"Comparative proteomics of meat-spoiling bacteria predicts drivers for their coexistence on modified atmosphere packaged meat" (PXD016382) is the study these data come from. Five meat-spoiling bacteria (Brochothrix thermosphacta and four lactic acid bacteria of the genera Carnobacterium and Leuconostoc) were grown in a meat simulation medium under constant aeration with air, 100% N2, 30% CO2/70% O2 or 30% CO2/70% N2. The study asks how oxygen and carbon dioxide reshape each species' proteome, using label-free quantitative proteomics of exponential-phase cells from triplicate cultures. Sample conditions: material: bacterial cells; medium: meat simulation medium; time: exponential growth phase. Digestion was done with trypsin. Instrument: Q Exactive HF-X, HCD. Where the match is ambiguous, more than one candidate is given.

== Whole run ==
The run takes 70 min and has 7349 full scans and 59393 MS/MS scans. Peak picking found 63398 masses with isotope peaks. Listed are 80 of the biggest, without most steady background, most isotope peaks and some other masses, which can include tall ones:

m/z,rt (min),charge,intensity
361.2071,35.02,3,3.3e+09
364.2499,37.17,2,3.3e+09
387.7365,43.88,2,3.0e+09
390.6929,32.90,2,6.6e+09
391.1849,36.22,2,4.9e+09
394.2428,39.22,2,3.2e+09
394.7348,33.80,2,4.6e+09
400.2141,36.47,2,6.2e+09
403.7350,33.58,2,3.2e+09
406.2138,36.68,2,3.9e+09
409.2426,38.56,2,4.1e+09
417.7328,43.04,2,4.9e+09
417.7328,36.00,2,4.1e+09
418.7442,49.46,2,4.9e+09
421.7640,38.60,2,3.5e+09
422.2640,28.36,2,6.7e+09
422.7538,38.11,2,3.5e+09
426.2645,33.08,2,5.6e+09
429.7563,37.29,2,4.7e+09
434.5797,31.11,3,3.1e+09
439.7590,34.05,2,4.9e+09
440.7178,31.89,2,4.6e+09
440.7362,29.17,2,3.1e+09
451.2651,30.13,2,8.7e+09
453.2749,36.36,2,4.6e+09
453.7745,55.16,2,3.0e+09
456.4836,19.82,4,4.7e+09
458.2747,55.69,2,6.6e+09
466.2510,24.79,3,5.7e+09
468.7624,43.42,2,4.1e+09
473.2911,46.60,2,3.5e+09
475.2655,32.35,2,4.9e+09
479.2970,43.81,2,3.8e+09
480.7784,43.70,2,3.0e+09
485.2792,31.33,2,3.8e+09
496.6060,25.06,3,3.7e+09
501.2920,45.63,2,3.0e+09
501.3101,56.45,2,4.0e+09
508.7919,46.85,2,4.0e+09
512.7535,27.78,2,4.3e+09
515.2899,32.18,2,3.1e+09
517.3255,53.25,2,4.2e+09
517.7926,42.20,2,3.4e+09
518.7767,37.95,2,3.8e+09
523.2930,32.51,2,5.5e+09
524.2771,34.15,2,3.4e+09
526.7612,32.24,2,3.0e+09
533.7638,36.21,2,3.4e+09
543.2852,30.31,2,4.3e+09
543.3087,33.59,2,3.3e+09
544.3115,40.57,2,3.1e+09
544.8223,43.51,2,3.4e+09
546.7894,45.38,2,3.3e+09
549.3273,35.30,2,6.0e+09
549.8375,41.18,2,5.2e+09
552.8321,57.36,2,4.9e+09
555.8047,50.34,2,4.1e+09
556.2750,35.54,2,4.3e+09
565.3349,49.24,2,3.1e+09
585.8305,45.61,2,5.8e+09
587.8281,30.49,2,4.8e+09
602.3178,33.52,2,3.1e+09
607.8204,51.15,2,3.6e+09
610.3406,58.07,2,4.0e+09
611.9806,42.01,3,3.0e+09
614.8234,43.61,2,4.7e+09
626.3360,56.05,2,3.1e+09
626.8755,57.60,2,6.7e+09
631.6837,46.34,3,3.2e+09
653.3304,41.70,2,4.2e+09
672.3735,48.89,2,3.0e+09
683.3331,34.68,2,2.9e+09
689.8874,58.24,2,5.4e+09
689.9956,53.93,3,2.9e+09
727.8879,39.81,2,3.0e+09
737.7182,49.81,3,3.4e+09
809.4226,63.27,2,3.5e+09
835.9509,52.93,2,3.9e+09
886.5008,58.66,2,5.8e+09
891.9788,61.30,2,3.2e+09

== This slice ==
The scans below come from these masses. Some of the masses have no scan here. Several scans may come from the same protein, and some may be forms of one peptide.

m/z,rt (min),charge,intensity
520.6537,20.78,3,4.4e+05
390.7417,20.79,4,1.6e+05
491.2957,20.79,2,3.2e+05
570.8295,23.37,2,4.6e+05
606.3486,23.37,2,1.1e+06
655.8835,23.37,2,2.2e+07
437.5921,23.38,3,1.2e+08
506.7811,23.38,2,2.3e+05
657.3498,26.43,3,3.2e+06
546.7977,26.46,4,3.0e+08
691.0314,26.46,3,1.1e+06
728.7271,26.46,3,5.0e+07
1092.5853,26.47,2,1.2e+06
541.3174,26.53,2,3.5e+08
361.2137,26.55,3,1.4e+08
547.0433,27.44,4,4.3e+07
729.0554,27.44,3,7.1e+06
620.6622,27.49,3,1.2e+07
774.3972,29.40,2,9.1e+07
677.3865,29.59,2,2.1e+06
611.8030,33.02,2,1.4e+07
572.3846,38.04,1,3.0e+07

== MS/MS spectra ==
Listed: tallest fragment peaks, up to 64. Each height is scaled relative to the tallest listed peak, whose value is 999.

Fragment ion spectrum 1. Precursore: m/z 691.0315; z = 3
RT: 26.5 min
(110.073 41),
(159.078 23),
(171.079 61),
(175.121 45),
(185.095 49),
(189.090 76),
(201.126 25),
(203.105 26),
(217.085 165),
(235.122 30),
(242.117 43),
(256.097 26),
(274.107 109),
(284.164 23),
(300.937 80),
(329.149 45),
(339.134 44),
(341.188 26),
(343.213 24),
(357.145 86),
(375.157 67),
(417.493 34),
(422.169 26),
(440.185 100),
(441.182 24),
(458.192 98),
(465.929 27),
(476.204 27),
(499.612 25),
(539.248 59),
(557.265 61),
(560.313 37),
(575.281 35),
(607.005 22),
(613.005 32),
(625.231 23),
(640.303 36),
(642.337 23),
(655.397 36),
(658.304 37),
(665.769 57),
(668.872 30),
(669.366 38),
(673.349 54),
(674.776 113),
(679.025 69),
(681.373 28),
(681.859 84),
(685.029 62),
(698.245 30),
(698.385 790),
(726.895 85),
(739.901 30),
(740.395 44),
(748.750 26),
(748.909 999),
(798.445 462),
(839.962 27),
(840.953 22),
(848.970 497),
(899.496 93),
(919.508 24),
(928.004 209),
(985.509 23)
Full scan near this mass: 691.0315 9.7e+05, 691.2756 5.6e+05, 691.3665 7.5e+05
Labelled peaks: 175.121 y1 +R, 343.213 y3 +PA, 655.397 y6 +PSK, 698.385 y13(2+), 748.909 y14(2+) +T, 798.445 y15(2+) +V, 848.970 y16(2+) +T, 899.496 y17(2+) +T, 928.004 y18(2+) +G, 217.085 b2 +TD, 274.107 b3 +G, 375.157 b4 +T, 476.204 b5 +T, 575.281 b6 +V, 739.901 y14-H2O(2+), 740.395 y14-NH3(2+), 839.962 y16-H2O(2+), 256.097 b3-H2O, 357.145 b4-H2O, 458.192 b5-H2O, 557.265 b6-H2O, 189.090 a2, 685.029 prec-H2O(3+), 159.078 internal-GT, 185.095 internal-PS, 201.126 internal-TV, 203.105 internal-TT
Sequence: TDGTTVTPNNTASRPSKPAR
Est. probability: 0.99
Alternatives: -

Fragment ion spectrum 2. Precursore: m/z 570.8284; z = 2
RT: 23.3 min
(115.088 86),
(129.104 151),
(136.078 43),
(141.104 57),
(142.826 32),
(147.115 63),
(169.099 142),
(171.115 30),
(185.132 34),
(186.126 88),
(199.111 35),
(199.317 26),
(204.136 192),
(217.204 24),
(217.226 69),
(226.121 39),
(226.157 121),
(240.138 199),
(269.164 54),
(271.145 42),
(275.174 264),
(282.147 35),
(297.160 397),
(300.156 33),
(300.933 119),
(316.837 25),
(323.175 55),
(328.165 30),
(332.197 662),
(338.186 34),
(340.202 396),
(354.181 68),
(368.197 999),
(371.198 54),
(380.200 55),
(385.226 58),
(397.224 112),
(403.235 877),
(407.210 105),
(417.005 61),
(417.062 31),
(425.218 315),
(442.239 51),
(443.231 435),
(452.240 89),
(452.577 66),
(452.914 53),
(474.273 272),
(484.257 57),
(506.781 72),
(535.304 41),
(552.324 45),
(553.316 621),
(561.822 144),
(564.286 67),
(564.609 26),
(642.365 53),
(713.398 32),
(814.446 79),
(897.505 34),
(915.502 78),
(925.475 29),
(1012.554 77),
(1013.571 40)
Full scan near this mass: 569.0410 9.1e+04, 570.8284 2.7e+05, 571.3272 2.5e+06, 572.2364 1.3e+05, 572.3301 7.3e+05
Labelled peaks: 147.115 y1 +K, 204.136 y2 +G, 275.174 y3 +A, 332.197 y4 +G, 403.235 y5 +A, 474.273 y6 +A, 642.365 y8 +AP, 713.398 y9 +A, 814.446 y10 +T, 915.502 y11 +T, 1012.554 y12 +P, 506.781 y12(2+), 226.157 b2 +KP, 129.104 y1-H2O, 186.126 y2-H2O, 552.324 b6-H2O, 561.822 prec-H2O(2+), 240.138 internal-AAP, 271.145 internal-AAGA, 297.160 internal-PAAG, 368.197 internal-PAAGA, 371.198 internal-PTTA, 425.218 internal-PAAGAG, 442.239 internal-PTTAA
Sequence: KPTTAAPAAGAGK
Est. probability: 0.99
Alternatives: -

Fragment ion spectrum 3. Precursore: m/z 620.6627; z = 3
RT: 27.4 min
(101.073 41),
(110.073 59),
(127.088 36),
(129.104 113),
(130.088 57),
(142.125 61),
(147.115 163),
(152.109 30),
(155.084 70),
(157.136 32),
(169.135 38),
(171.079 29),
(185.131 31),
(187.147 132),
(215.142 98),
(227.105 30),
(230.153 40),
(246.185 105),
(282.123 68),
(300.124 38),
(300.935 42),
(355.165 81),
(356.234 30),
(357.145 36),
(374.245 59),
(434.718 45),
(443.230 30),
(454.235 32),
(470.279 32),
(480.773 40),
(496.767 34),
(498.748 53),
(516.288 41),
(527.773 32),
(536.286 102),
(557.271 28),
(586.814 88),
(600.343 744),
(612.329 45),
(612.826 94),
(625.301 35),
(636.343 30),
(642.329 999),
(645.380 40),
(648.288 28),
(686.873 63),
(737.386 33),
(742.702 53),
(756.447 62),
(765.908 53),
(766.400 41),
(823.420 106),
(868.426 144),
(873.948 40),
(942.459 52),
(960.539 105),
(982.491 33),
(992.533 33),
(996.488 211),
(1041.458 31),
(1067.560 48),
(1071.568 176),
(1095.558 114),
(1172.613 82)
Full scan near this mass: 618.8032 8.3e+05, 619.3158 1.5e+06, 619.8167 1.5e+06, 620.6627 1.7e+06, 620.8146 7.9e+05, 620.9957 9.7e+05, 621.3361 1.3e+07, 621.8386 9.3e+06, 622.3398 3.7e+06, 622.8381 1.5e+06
Labelled peaks: 147.115 y1 +K, 645.380 y6, 1071.568 y10, 536.286 y10(2+), 1172.613 y11 +T, 586.814 y11(2+), 636.343 y12(2+) +V, 686.873 y13(2+) +T, 737.386 y14(2+) +T, 765.908 y15(2+) +G, 823.420 y16(2+) +D, 873.948 y17(2+) +T, 215.142 b2 +LT, 129.104 y1-H2O, 130.088 y1-NH3, 470.279 y4-NH3, 527.773 y10-NH3(2+), 982.491 b10-H2O, 187.147 a2
Sequence: LTDGTTVTPNNTASRPSK
Est. probability: 0.99
Alternatives: -

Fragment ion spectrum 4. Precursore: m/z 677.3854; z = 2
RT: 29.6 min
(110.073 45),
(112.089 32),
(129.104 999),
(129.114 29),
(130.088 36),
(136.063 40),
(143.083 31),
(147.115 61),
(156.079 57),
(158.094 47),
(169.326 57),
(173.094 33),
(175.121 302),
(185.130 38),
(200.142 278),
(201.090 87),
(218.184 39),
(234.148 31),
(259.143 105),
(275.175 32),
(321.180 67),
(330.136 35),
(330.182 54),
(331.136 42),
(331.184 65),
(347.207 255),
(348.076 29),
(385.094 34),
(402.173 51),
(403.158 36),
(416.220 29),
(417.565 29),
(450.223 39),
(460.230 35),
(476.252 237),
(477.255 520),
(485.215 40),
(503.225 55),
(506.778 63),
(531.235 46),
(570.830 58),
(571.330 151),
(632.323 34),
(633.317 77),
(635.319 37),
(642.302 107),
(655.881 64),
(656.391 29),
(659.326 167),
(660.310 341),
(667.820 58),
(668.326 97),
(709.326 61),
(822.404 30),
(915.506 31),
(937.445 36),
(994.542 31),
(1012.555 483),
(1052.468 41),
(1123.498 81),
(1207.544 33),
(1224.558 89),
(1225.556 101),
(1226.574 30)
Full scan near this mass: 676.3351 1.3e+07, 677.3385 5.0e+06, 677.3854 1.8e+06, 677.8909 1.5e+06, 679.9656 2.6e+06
Against scan 2, this peptide measures about 213.11 Da heavier. Shared peaks include scan 2's y1, y3, y11, y12 and y12(2+).
Labelled peaks: 147.115 y1 +K, 275.175 y3 +AG, 571.330 y7, 915.506 y11, 1012.555 y12 +P, 506.778 y12(2+), 570.830 y13(2+) +K, 143.083 b1 +(+43.01)-V, 129.104 y1-H2O, 130.088 y1-NH3, 994.542 y12-H2O
Sequence: (+43.01)-VAKPTTAAPAAGAGK
Est. probability: 0.85
Alternatives: other, 0.15

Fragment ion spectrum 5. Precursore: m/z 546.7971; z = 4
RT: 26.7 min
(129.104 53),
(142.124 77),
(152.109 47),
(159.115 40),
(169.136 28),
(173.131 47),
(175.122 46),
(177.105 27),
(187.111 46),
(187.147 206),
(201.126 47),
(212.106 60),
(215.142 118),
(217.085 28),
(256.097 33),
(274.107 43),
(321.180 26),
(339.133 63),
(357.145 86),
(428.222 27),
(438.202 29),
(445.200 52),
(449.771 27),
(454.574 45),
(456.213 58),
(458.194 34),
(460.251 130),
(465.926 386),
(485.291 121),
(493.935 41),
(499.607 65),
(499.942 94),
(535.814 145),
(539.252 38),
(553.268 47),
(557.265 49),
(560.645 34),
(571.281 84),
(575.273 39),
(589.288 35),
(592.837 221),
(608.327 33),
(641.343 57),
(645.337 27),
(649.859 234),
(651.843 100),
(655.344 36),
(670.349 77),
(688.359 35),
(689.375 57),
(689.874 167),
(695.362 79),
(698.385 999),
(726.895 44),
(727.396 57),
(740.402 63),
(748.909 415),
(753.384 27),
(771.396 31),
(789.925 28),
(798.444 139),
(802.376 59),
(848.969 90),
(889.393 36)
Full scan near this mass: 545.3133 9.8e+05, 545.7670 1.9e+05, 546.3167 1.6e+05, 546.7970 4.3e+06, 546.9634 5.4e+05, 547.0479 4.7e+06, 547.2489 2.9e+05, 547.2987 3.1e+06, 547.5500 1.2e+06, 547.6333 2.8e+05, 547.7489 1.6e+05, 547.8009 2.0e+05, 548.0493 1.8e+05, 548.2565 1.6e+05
Compared with scan 1, the neutral mass is about 113.09 Da heavier. The two peak together, so the shorter may have broken off the longer in the ion source. Recurring here: that scan's y1, y13(2+), y14(2+), y15(2+) and y16(2+). Shifted by that mass: that scan's b5 to 589.288 (b6 here), b6 to 688.359 (b7 here).
Labelled peaks: 175.122 y1 +R, 449.771 y8(2+), 485.291 y9(2+) +A, 535.814 y10(2+) +T, 592.837 y11(2+) +N, 649.859 y12(2+) +N, 698.385 y13(2+) +P, 465.926 y13(3+), 748.909 y14(2+) +T, 499.607 y14(3+), 798.444 y15(2+) +V, 848.969 y16(2+) +T, 215.142 b2 +LT, 589.288 b6, 688.359 b7 +V, 641.343 y12-NH3(2+), 689.375 y13-H2O(2+), 689.874 y13-NH3(2+), 740.402 y14-NH3(2+), 789.925 y15-NH3(2+), 571.281 b6-H2O, 670.349 b7-H2O, 771.396 b8-H2O, 187.147 a2, 173.131 internal-TV-CO, 201.126 internal-TV, 212.106 internal-PN, 217.085 internal-TD, 256.097 internal-TDG-H2O, 274.107 internal-TDG, 499.942 y14(3+) isotope
Sequence: LTDGTTVTPNNTASRPSKPAR
Est. probability: 0.99
Alternatives: -

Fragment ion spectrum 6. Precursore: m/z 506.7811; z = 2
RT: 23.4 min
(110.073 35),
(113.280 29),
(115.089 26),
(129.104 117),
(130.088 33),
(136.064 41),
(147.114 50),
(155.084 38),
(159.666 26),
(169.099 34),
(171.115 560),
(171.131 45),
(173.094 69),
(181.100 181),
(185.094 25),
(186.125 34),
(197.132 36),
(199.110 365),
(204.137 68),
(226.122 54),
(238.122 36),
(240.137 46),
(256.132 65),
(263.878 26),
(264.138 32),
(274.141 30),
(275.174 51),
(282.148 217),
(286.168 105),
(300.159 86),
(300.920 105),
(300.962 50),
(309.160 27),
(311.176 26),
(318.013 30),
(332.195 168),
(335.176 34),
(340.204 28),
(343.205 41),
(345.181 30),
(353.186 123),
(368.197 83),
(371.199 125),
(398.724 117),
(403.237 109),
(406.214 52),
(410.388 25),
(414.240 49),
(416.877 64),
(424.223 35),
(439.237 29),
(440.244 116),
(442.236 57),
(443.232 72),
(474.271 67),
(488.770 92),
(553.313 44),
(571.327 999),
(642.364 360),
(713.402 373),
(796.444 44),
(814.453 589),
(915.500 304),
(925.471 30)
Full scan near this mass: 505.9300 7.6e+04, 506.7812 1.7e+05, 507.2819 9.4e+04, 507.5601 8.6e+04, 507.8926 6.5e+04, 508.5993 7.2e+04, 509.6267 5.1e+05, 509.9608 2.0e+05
Compared with scan 2, this peptide measures about 128.09 Da lighter. The peaks in common include that scan's y3, y4, y5, y6, y8, y9, y10 and y11.
Labelled peaks: 147.114 y1 +K, 204.137 y2 +G, 275.174 y3 +A, 332.195 y4 +G, 403.237 y5 +A, 474.271 y6 +A, 571.327 y7 +P, 286.168 y7(2+), 642.364 y8 +A, 713.402 y9 +A, 814.453 y10 +T, 915.500 y11 +T, 199.110 b2 +PT, 300.159 b3 +T, 371.199 b4 +A, 442.236 b5 +A, 129.104 y1-H2O, 130.088 y1-NH3, 186.125 y2-H2O, 796.444 y10-H2O, 398.724 y10-H2O(2+), 181.100 b2-H2O, 282.148 b3-H2O, 353.186 b4-H2O, 424.223 b5-H2O, 171.115 a2, 343.205 a4, 414.240 a5, 155.084 internal-TA-H2O, 169.099 internal-AP, 173.094 internal-TA, 240.137 internal-AAP, 256.132 internal-TTA-H2O, 274.141 internal-TTA, 311.176 internal-AAPA, 345.181 internal-TTAA, 368.197 internal-PAAGA
Sequence: PTTAAPAAGAGK
Est. probability: 0.99
Alternatives: -

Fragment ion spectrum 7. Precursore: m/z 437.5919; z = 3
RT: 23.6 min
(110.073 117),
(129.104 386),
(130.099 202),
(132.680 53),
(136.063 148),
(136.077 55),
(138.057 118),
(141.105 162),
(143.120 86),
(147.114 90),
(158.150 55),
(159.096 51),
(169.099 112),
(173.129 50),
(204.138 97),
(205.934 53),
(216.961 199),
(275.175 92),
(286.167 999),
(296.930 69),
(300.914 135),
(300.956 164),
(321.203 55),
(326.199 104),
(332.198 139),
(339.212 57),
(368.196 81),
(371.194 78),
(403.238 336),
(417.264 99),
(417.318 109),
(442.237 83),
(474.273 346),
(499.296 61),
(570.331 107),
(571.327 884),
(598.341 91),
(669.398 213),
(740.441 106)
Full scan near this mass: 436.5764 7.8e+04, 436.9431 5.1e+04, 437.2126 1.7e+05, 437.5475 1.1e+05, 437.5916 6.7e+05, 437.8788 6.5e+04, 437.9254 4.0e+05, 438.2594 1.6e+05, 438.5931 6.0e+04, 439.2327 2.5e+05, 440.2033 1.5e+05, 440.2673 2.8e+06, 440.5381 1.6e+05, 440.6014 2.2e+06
Against scan 4, the neutral mass is about 43.00 Da lighter. Recurring here: that scan's y1, y3 and y7.
Labelled peaks: 147.114 y1 +K, 204.138 y2 +G, 275.175 y3 +A, 332.198 y4 +G, 403.238 y5 +A, 474.273 y6 +A, 571.327 y7 +P, 286.167 y7(2+), 669.398 b7, 740.441 b8 +A, 129.104 y1-H2O, 141.105 b3-H2O(2+), 326.199 b7-H2O(2+), 143.120 a2, 169.099 internal-AP, 368.196 internal-PAAGA, 442.237 internal-PTTAA
Sequence: VAKPTTAAPAAGAGK
Est. probability: 0.99
Alternatives: -

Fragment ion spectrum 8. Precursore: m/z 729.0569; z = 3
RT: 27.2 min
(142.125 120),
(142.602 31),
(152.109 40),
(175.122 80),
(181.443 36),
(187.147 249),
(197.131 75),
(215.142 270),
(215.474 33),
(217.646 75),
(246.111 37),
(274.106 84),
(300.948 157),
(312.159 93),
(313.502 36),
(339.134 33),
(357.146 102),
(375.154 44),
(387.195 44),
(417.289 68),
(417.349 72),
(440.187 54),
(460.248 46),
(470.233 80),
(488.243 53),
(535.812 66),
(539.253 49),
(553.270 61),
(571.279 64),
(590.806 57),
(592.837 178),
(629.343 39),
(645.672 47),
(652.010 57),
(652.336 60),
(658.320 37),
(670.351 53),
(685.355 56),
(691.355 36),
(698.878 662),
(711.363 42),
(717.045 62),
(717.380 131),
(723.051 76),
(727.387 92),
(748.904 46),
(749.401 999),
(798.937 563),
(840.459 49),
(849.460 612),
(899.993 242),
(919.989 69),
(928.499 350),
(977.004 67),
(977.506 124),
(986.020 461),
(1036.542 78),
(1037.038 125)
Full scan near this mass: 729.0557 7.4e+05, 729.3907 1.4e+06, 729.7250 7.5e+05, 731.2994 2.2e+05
Against scan 5, the neutral mass is about 0.99 Da heavier. Recurring here: scan 5's b2, y1, y10(2+) and y11(2+). Shifted by that mass, divided by the ion's charge: scan 5's y13(2+) to 698.878, y14(2+) to 749.401, y15(2+) to 798.937, y16(2+) to 849.460.
Labelled peaks: 175.122 y1 +R, 535.812 y10(2+), 592.837 y11(2+) +N, 698.878 y13(2+) +PN(+0.98), 749.401 y14(2+) +T, 798.937 y15(2+) +V, 849.460 y16(2+) +T, 899.993 y17(2+) +T, 928.499 y18(2+) +G, 986.020 y19(2+) +D, 1036.542 y20(2+) +T, 215.142 b2 +LT, 387.195 b4 +DG, 488.243 b5 +T, 840.459 y16-H2O(2+), 919.989 y18-NH3(2+), 977.004 y19-H2O(2+), 977.506 y19-NH3(2+), 197.131 b2-H2O, 312.159 b3-H2O, 470.233 b5-H2O, 571.279 b6-H2O, 670.351 b7-H2O, 187.147 a2, 460.248 a5, 723.051 prec-H2O(3+), 274.106 internal-TDG, 375.154 internal-TDGT, 1037.038 y20(2+) isotope
Sequence: LTDGTTVTPN(+0.98)NTASRPSKPAR
Est. probability: 0.90
Alternatives: LTDGTTVTPNN(+0.98)TASRPSKPAR, 0.05
Localization is not certain.

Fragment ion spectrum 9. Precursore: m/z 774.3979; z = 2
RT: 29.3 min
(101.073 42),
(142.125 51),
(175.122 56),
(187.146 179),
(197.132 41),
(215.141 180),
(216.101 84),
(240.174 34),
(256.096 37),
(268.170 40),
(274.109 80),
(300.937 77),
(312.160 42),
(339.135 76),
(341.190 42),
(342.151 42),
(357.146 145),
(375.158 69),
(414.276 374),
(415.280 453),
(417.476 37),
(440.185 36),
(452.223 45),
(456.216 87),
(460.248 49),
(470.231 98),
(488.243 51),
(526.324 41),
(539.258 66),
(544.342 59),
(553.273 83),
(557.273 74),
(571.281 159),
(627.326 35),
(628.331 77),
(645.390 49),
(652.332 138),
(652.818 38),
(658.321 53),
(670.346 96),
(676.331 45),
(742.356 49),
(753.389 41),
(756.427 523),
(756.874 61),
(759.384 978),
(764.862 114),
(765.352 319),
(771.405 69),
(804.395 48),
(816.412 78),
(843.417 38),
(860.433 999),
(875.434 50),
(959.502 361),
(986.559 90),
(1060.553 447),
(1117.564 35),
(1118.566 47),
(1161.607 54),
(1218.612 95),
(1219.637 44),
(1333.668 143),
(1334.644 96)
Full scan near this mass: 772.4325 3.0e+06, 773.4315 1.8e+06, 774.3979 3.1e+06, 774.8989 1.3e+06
Against scan 3, this peptide measures about 312.19 Da lighter. Recurring here: scan 3's b2. Moved by the same mass: that scan's y10 to 759.384 (y7 here), y11 to 860.433 (y8 here).
Labelled peaks: 175.122 y1 +R, 759.384 y7, 860.433 y8 +T, 959.502 y9 +V, 1060.553 y10 +T, 1161.607 y11 +T, 1218.612 y12 +G, 1333.668 y13 +D, 215.141 b2 +LT, 488.243 b5 +DGT, 742.356 y7-NH3, 843.417 y8-NH3, 658.321 y13-H2O(2+), 197.132 b2-H2O, 312.160 b3-H2O, 470.231 b5-H2O, 571.281 b6-H2O, 670.346 b7-H2O, 771.405 b8-H2O, 187.146 a2, 460.248 a5, 216.101 internal-NT, 256.096 internal-TDG-H2O, 274.109 internal-TDG, 375.158 internal-TDGT
Sequence: LTDGTTVTPNNTASR
Est. probability: 0.99
Alternatives: -

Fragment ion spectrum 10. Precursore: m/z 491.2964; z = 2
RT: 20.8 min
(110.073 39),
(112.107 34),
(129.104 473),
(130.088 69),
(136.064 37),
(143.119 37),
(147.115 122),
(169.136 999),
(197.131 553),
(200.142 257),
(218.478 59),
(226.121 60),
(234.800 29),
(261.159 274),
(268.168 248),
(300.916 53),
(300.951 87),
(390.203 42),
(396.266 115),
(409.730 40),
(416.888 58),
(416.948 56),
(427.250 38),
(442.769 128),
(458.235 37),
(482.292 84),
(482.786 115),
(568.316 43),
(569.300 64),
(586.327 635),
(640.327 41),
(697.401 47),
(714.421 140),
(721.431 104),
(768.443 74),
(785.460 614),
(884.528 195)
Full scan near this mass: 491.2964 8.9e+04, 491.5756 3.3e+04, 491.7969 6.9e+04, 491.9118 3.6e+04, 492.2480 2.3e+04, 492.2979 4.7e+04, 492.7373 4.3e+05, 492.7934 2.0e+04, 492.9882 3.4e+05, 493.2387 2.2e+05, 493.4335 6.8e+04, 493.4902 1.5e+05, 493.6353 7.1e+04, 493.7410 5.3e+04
Labelled peaks: 147.115 y1 +K, 261.159 y2 +N, 390.203 y3 +E, 586.327 y5 +PV, 714.421 y6 +K, 785.460 y7 +A, 884.528 y8 +V, 442.769 y8(2+), 197.131 b2 +PV, 268.168 b3 +A, 396.266 b4 +K, 721.431 b7 +PVE, 129.104 y1-H2O, 130.088 y1-NH3, 568.316 y5-H2O, 569.300 y5-NH3, 697.401 y6-NH3, 409.730 b8-NH3(2+), 169.136 a2, 482.292 prec-H2O(2+), 482.786 prec-NH3(2+), 200.142 internal-AK
Sequence: PVAKPVENK
Est. probability: 0.99
Alternatives: -

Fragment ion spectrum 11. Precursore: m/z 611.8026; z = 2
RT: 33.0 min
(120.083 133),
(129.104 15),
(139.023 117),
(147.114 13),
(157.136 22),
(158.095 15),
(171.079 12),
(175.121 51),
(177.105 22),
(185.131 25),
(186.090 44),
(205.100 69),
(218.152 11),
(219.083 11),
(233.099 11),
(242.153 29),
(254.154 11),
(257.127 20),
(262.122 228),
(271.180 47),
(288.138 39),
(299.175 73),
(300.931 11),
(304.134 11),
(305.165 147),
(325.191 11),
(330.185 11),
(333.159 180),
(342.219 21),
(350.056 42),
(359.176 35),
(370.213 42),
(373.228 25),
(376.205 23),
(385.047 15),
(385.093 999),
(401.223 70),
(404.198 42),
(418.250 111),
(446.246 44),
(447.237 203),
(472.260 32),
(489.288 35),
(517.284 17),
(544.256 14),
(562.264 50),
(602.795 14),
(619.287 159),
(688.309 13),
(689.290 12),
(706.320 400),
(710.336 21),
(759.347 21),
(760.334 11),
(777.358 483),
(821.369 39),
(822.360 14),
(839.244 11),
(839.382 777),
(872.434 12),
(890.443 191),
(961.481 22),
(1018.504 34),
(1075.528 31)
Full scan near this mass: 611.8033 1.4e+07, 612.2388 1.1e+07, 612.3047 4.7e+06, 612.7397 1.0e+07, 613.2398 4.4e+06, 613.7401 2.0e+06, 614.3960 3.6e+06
Labelled peaks: 175.121 y1 +R, 447.237 y4 +NSA, 562.264 y5 +N(+0.98), 619.287 y6 +G, 706.320 y7 +S, 777.358 y8 +A, 890.443 y9 +L, 961.481 y10 +A, 1018.504 y11 +G, 1075.528 y12 +G, 205.100 b2 +FG, 262.122 b3 +G, 333.159 b4 +A, 446.246 b5 +L, 517.284 b6 +A, 158.095 y1-NH3, 544.256 y5-H2O, 688.309 y7-H2O, 689.290 y7-NH3, 759.347 y8-H2O, 760.334 y8-NH3, 872.434 y9-H2O, 177.105 a2, 305.165 a4, 418.250 a5, 489.288 a6, 602.795 prec-H2O(2+), 157.136 internal-AL-CO, 185.131 internal-AL, 186.090 internal-GGA, 242.153 internal-GAL, 299.175 internal-GGAL, 120.083 Imm-F
Sequence: FGGALASGN(+0.98)NSAR
Est. probability: 0.98
Alternatives: -

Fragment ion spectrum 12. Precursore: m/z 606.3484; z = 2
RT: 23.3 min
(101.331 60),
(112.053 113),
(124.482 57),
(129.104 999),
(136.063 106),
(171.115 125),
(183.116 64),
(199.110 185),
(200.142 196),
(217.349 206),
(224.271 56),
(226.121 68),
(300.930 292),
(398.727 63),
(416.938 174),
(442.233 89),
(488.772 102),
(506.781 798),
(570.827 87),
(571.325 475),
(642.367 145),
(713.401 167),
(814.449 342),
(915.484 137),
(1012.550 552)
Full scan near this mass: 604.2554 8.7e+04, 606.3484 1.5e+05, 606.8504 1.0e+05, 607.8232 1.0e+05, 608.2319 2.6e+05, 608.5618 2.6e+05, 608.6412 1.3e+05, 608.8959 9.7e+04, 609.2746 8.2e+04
Against scan 2, this peptide measures about 71.04 Da heavier. The two peak together, so the shorter may have broken off the longer in the ion source. The peaks in common include scan 2's y8, y9, y10, y12 and y12(2+).
Labelled peaks: 571.325 y7, 642.367 y8 +A, 713.401 y9 +A, 814.449 y10 +T, 1012.550 y12 +PT, 506.781 y12(2+), 570.827 y13(2+) +K, 200.142 b2 +AK, 129.104 y1-H2O, 398.727 y10-H2O(2+), 183.116 b2-NH3, 171.115 internal-PT-CO, 199.110 internal-PT, 442.233 internal-PTTAA
Sequence: AKPTTAAPAAGAGK
Est. probability: 0.99
Alternatives: -

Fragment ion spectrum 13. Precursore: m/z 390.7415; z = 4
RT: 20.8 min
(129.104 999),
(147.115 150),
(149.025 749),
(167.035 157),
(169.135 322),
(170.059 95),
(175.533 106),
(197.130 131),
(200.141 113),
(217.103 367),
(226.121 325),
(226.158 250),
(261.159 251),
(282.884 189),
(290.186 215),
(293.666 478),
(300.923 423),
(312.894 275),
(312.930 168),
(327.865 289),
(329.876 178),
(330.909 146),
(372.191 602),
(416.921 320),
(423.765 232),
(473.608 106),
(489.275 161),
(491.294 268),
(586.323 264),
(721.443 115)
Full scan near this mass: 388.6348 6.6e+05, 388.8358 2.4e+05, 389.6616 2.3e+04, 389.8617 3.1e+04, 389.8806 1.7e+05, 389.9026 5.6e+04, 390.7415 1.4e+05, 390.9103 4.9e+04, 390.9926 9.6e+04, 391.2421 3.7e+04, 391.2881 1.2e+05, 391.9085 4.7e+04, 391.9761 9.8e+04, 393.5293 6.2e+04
Compared with scan 10, this peptide measures about 578.36 Da heavier. The peaks in common include that scan's y1, y2 and y5.
Labelled peaks: 147.115 y1 +K, 261.159 y2 +N, 489.275 y4 +VE, 586.323 y5 +P, 293.666 y5(2+), 491.294 y9(2+), 327.865 y9(3+), 226.121 b2 +PQ, 290.186 b5(2+) +KPK, 423.765 b8(2+) +PVA, 129.104 y1-H2O, 372.191 y3-H2O
Sequence: PQKPKPVAKPVENK
Est. probability: 0.99
Alternatives: -

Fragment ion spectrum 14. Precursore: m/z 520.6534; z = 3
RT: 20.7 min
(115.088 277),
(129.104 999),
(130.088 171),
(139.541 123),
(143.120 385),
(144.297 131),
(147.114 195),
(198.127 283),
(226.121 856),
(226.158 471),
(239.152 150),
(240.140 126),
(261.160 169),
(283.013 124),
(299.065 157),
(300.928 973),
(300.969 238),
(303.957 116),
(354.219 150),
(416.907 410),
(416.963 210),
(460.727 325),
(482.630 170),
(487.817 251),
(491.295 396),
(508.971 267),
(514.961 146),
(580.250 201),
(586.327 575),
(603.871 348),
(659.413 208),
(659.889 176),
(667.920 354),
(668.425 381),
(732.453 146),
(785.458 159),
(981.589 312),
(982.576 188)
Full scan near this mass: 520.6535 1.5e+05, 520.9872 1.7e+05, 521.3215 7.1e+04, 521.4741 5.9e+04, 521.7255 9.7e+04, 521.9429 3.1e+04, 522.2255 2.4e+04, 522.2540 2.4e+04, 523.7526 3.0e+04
The same neutral mass as scan 13, at another charge and at about the same time. The peaks in common include scan 13's b2, y1, y2, y5 and y9(2+).
Labelled peaks: 147.114 y1 +K, 261.160 y2 +N, 586.327 y5 +PVE, 785.458 y7 +AK, 981.589 y9 +PV, 491.295 y9(2+), 603.871 y11(2+) +PK, 667.920 y12(2+) +K, 226.121 b2 +PQ, 354.219 b3 +K, 487.817 b9(2+), 129.104 y1-H2O, 130.088 y1-NH3, 659.413 y12-NH3(2+), 198.127 a2, 668.425 y12(2+) isotope
Sequence: PQKPKPVAKPVENK
Est. probability: 0.99
Alternatives: -

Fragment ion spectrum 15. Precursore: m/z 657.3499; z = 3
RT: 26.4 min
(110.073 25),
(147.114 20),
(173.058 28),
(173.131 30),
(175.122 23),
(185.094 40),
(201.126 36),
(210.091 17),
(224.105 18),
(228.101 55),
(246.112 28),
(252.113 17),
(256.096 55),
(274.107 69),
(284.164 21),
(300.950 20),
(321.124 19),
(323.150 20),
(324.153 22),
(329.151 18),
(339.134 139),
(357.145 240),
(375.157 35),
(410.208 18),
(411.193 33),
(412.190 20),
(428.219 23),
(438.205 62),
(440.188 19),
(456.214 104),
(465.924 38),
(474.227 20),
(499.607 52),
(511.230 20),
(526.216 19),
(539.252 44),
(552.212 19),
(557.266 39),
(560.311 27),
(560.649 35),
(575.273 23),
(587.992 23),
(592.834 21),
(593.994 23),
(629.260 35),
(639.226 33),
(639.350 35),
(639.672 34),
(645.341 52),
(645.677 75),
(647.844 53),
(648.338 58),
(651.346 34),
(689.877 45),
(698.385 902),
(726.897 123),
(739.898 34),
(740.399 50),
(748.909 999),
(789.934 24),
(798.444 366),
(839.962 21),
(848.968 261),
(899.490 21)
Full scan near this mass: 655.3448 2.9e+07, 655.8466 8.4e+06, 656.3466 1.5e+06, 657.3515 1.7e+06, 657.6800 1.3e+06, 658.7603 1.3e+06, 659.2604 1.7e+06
Relative to scan 1, this peptide measures about 101.04 Da lighter. The two peak together, so the shorter may have broken off the longer in the ion source. Recurring here: that scan's y1, y13(2+), y14(2+), y15(2+), y16(2+) and y17(2+). Shifted by that mass: that scan's b3 to 173.058 (b2 here), b4 to 274.107 (b3 here), b5 to 375.157 (b4 here), b6 to 474.227 (b5 here).
Labelled peaks: 175.122 y1 +R, 592.834 y11(2+), 698.385 y13(2+) +PN, 748.909 y14(2+) +T, 798.444 y15(2+) +V, 848.968 y16(2+) +T, 899.490 y17(2+) +T, 173.058 b2 +DG, 274.107 b3 +T, 375.157 b4 +T, 474.227 b5 +V, 575.273 b6 +T, 689.877 y13-NH3(2+), 739.898 y14-H2O(2+), 740.399 y14-NH3(2+), 789.934 y15-NH3(2+), 839.962 y16-H2O(2+), 256.096 b3-H2O, 357.145 b4-H2O, 456.214 b5-H2O, 557.266 b6-H2O, 246.112 a3, 651.346 prec-H2O(3+), 173.131 internal-TV-CO, 185.094 internal-PS, 201.126 internal-TV
Sequence: DGTTVTPNNTASRPSKPAR
Est. probability: 0.90
Alternatives: -

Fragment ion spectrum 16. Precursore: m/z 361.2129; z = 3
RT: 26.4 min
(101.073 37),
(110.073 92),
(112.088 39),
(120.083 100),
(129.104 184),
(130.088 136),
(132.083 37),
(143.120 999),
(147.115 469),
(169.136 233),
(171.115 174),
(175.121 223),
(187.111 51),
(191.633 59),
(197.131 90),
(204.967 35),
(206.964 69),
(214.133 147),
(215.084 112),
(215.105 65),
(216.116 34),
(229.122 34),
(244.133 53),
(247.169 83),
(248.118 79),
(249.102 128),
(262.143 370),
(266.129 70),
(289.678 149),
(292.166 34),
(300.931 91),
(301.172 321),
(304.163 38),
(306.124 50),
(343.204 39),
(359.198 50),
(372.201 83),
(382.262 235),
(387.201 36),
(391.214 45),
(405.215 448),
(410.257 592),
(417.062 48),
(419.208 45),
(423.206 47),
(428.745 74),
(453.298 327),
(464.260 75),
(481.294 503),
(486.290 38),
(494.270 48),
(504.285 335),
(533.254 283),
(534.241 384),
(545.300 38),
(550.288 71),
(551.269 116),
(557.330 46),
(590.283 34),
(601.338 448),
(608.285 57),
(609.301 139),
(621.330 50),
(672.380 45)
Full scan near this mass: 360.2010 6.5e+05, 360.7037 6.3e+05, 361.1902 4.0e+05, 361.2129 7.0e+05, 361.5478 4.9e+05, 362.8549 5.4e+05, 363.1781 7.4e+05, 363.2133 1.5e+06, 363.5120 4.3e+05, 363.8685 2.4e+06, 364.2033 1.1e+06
Labelled peaks: 175.121 y1 +R, 304.163 y2 +E, 405.215 y3 +T, 504.285 y4 +V, 601.338 y5 +P, 301.172 y5(2+), 672.380 y6 +A, 214.133 b2 +RG, 410.257 b4 +PV, 481.294 b5 +A, 289.678 b6(2+) +P, 387.201 y3-H2O, 244.133 y4-NH3(2+), 292.166 y5-H2O(2+), 382.262 a4, 453.298 a5, 112.088 Imm-R-NH3
Sequence: RGPVAPVTER
Est. probability: 0.99
Alternatives: -

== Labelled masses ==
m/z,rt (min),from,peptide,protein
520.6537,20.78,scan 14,PQKPKPVAKPVENK,infB
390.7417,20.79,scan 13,PQKPKPVAKPVENK,infB
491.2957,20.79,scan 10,PVAKPVENK,infB
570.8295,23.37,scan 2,KPTTAAPAAGAGK,infB
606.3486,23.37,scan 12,AKPTTAAPAAGAGK,infB
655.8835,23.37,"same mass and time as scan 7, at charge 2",VAKPTTAAPAAGAGK,infB
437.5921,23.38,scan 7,VAKPTTAAPAAGAGK,infB
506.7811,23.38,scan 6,PTTAAPAAGAGK,infB
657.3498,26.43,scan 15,DGTTVTPNNTASRPSKPAR,infB
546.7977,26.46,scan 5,LTDGTTVTPNNTASRPSKPAR,infB
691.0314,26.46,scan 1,TDGTTVTPNNTASRPSKPAR,infB
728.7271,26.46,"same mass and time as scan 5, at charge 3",LTDGTTVTPNNTASRPSKPAR,infB
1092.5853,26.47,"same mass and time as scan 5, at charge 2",LTDGTTVTPNNTASRPSKPAR,infB
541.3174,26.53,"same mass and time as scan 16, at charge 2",RGPVAPVTER,infB
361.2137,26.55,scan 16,RGPVAPVTER,infB
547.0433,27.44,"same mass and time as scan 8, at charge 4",LTDGTTVTPN(+0.98)NTASRPSKPAR (site uncertain),infB
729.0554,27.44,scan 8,LTDGTTVTPN(+0.98)NTASRPSKPAR (site uncertain),infB
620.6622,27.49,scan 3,LTDGTTVTPNNTASRPSK,infB
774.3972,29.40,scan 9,LTDGTTVTPNNTASR,infB
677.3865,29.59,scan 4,(+43.01)-VAKPTTAAPAAGAGK,infB
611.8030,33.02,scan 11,FGGALASGN(+0.98)NSAR,infB
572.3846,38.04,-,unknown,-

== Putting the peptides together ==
- Scans 1, 2, 3, 4, 5, 6, 7, 8, 9, 10, 11, 12, 13, 14, 15 and 16: 13 peptides of Translation initiation factor IF-2 (infB, A0A9Q3SXT9). These scans cover residues 36-56, 156-169, 175-202 and 237-246 of its 836 residues.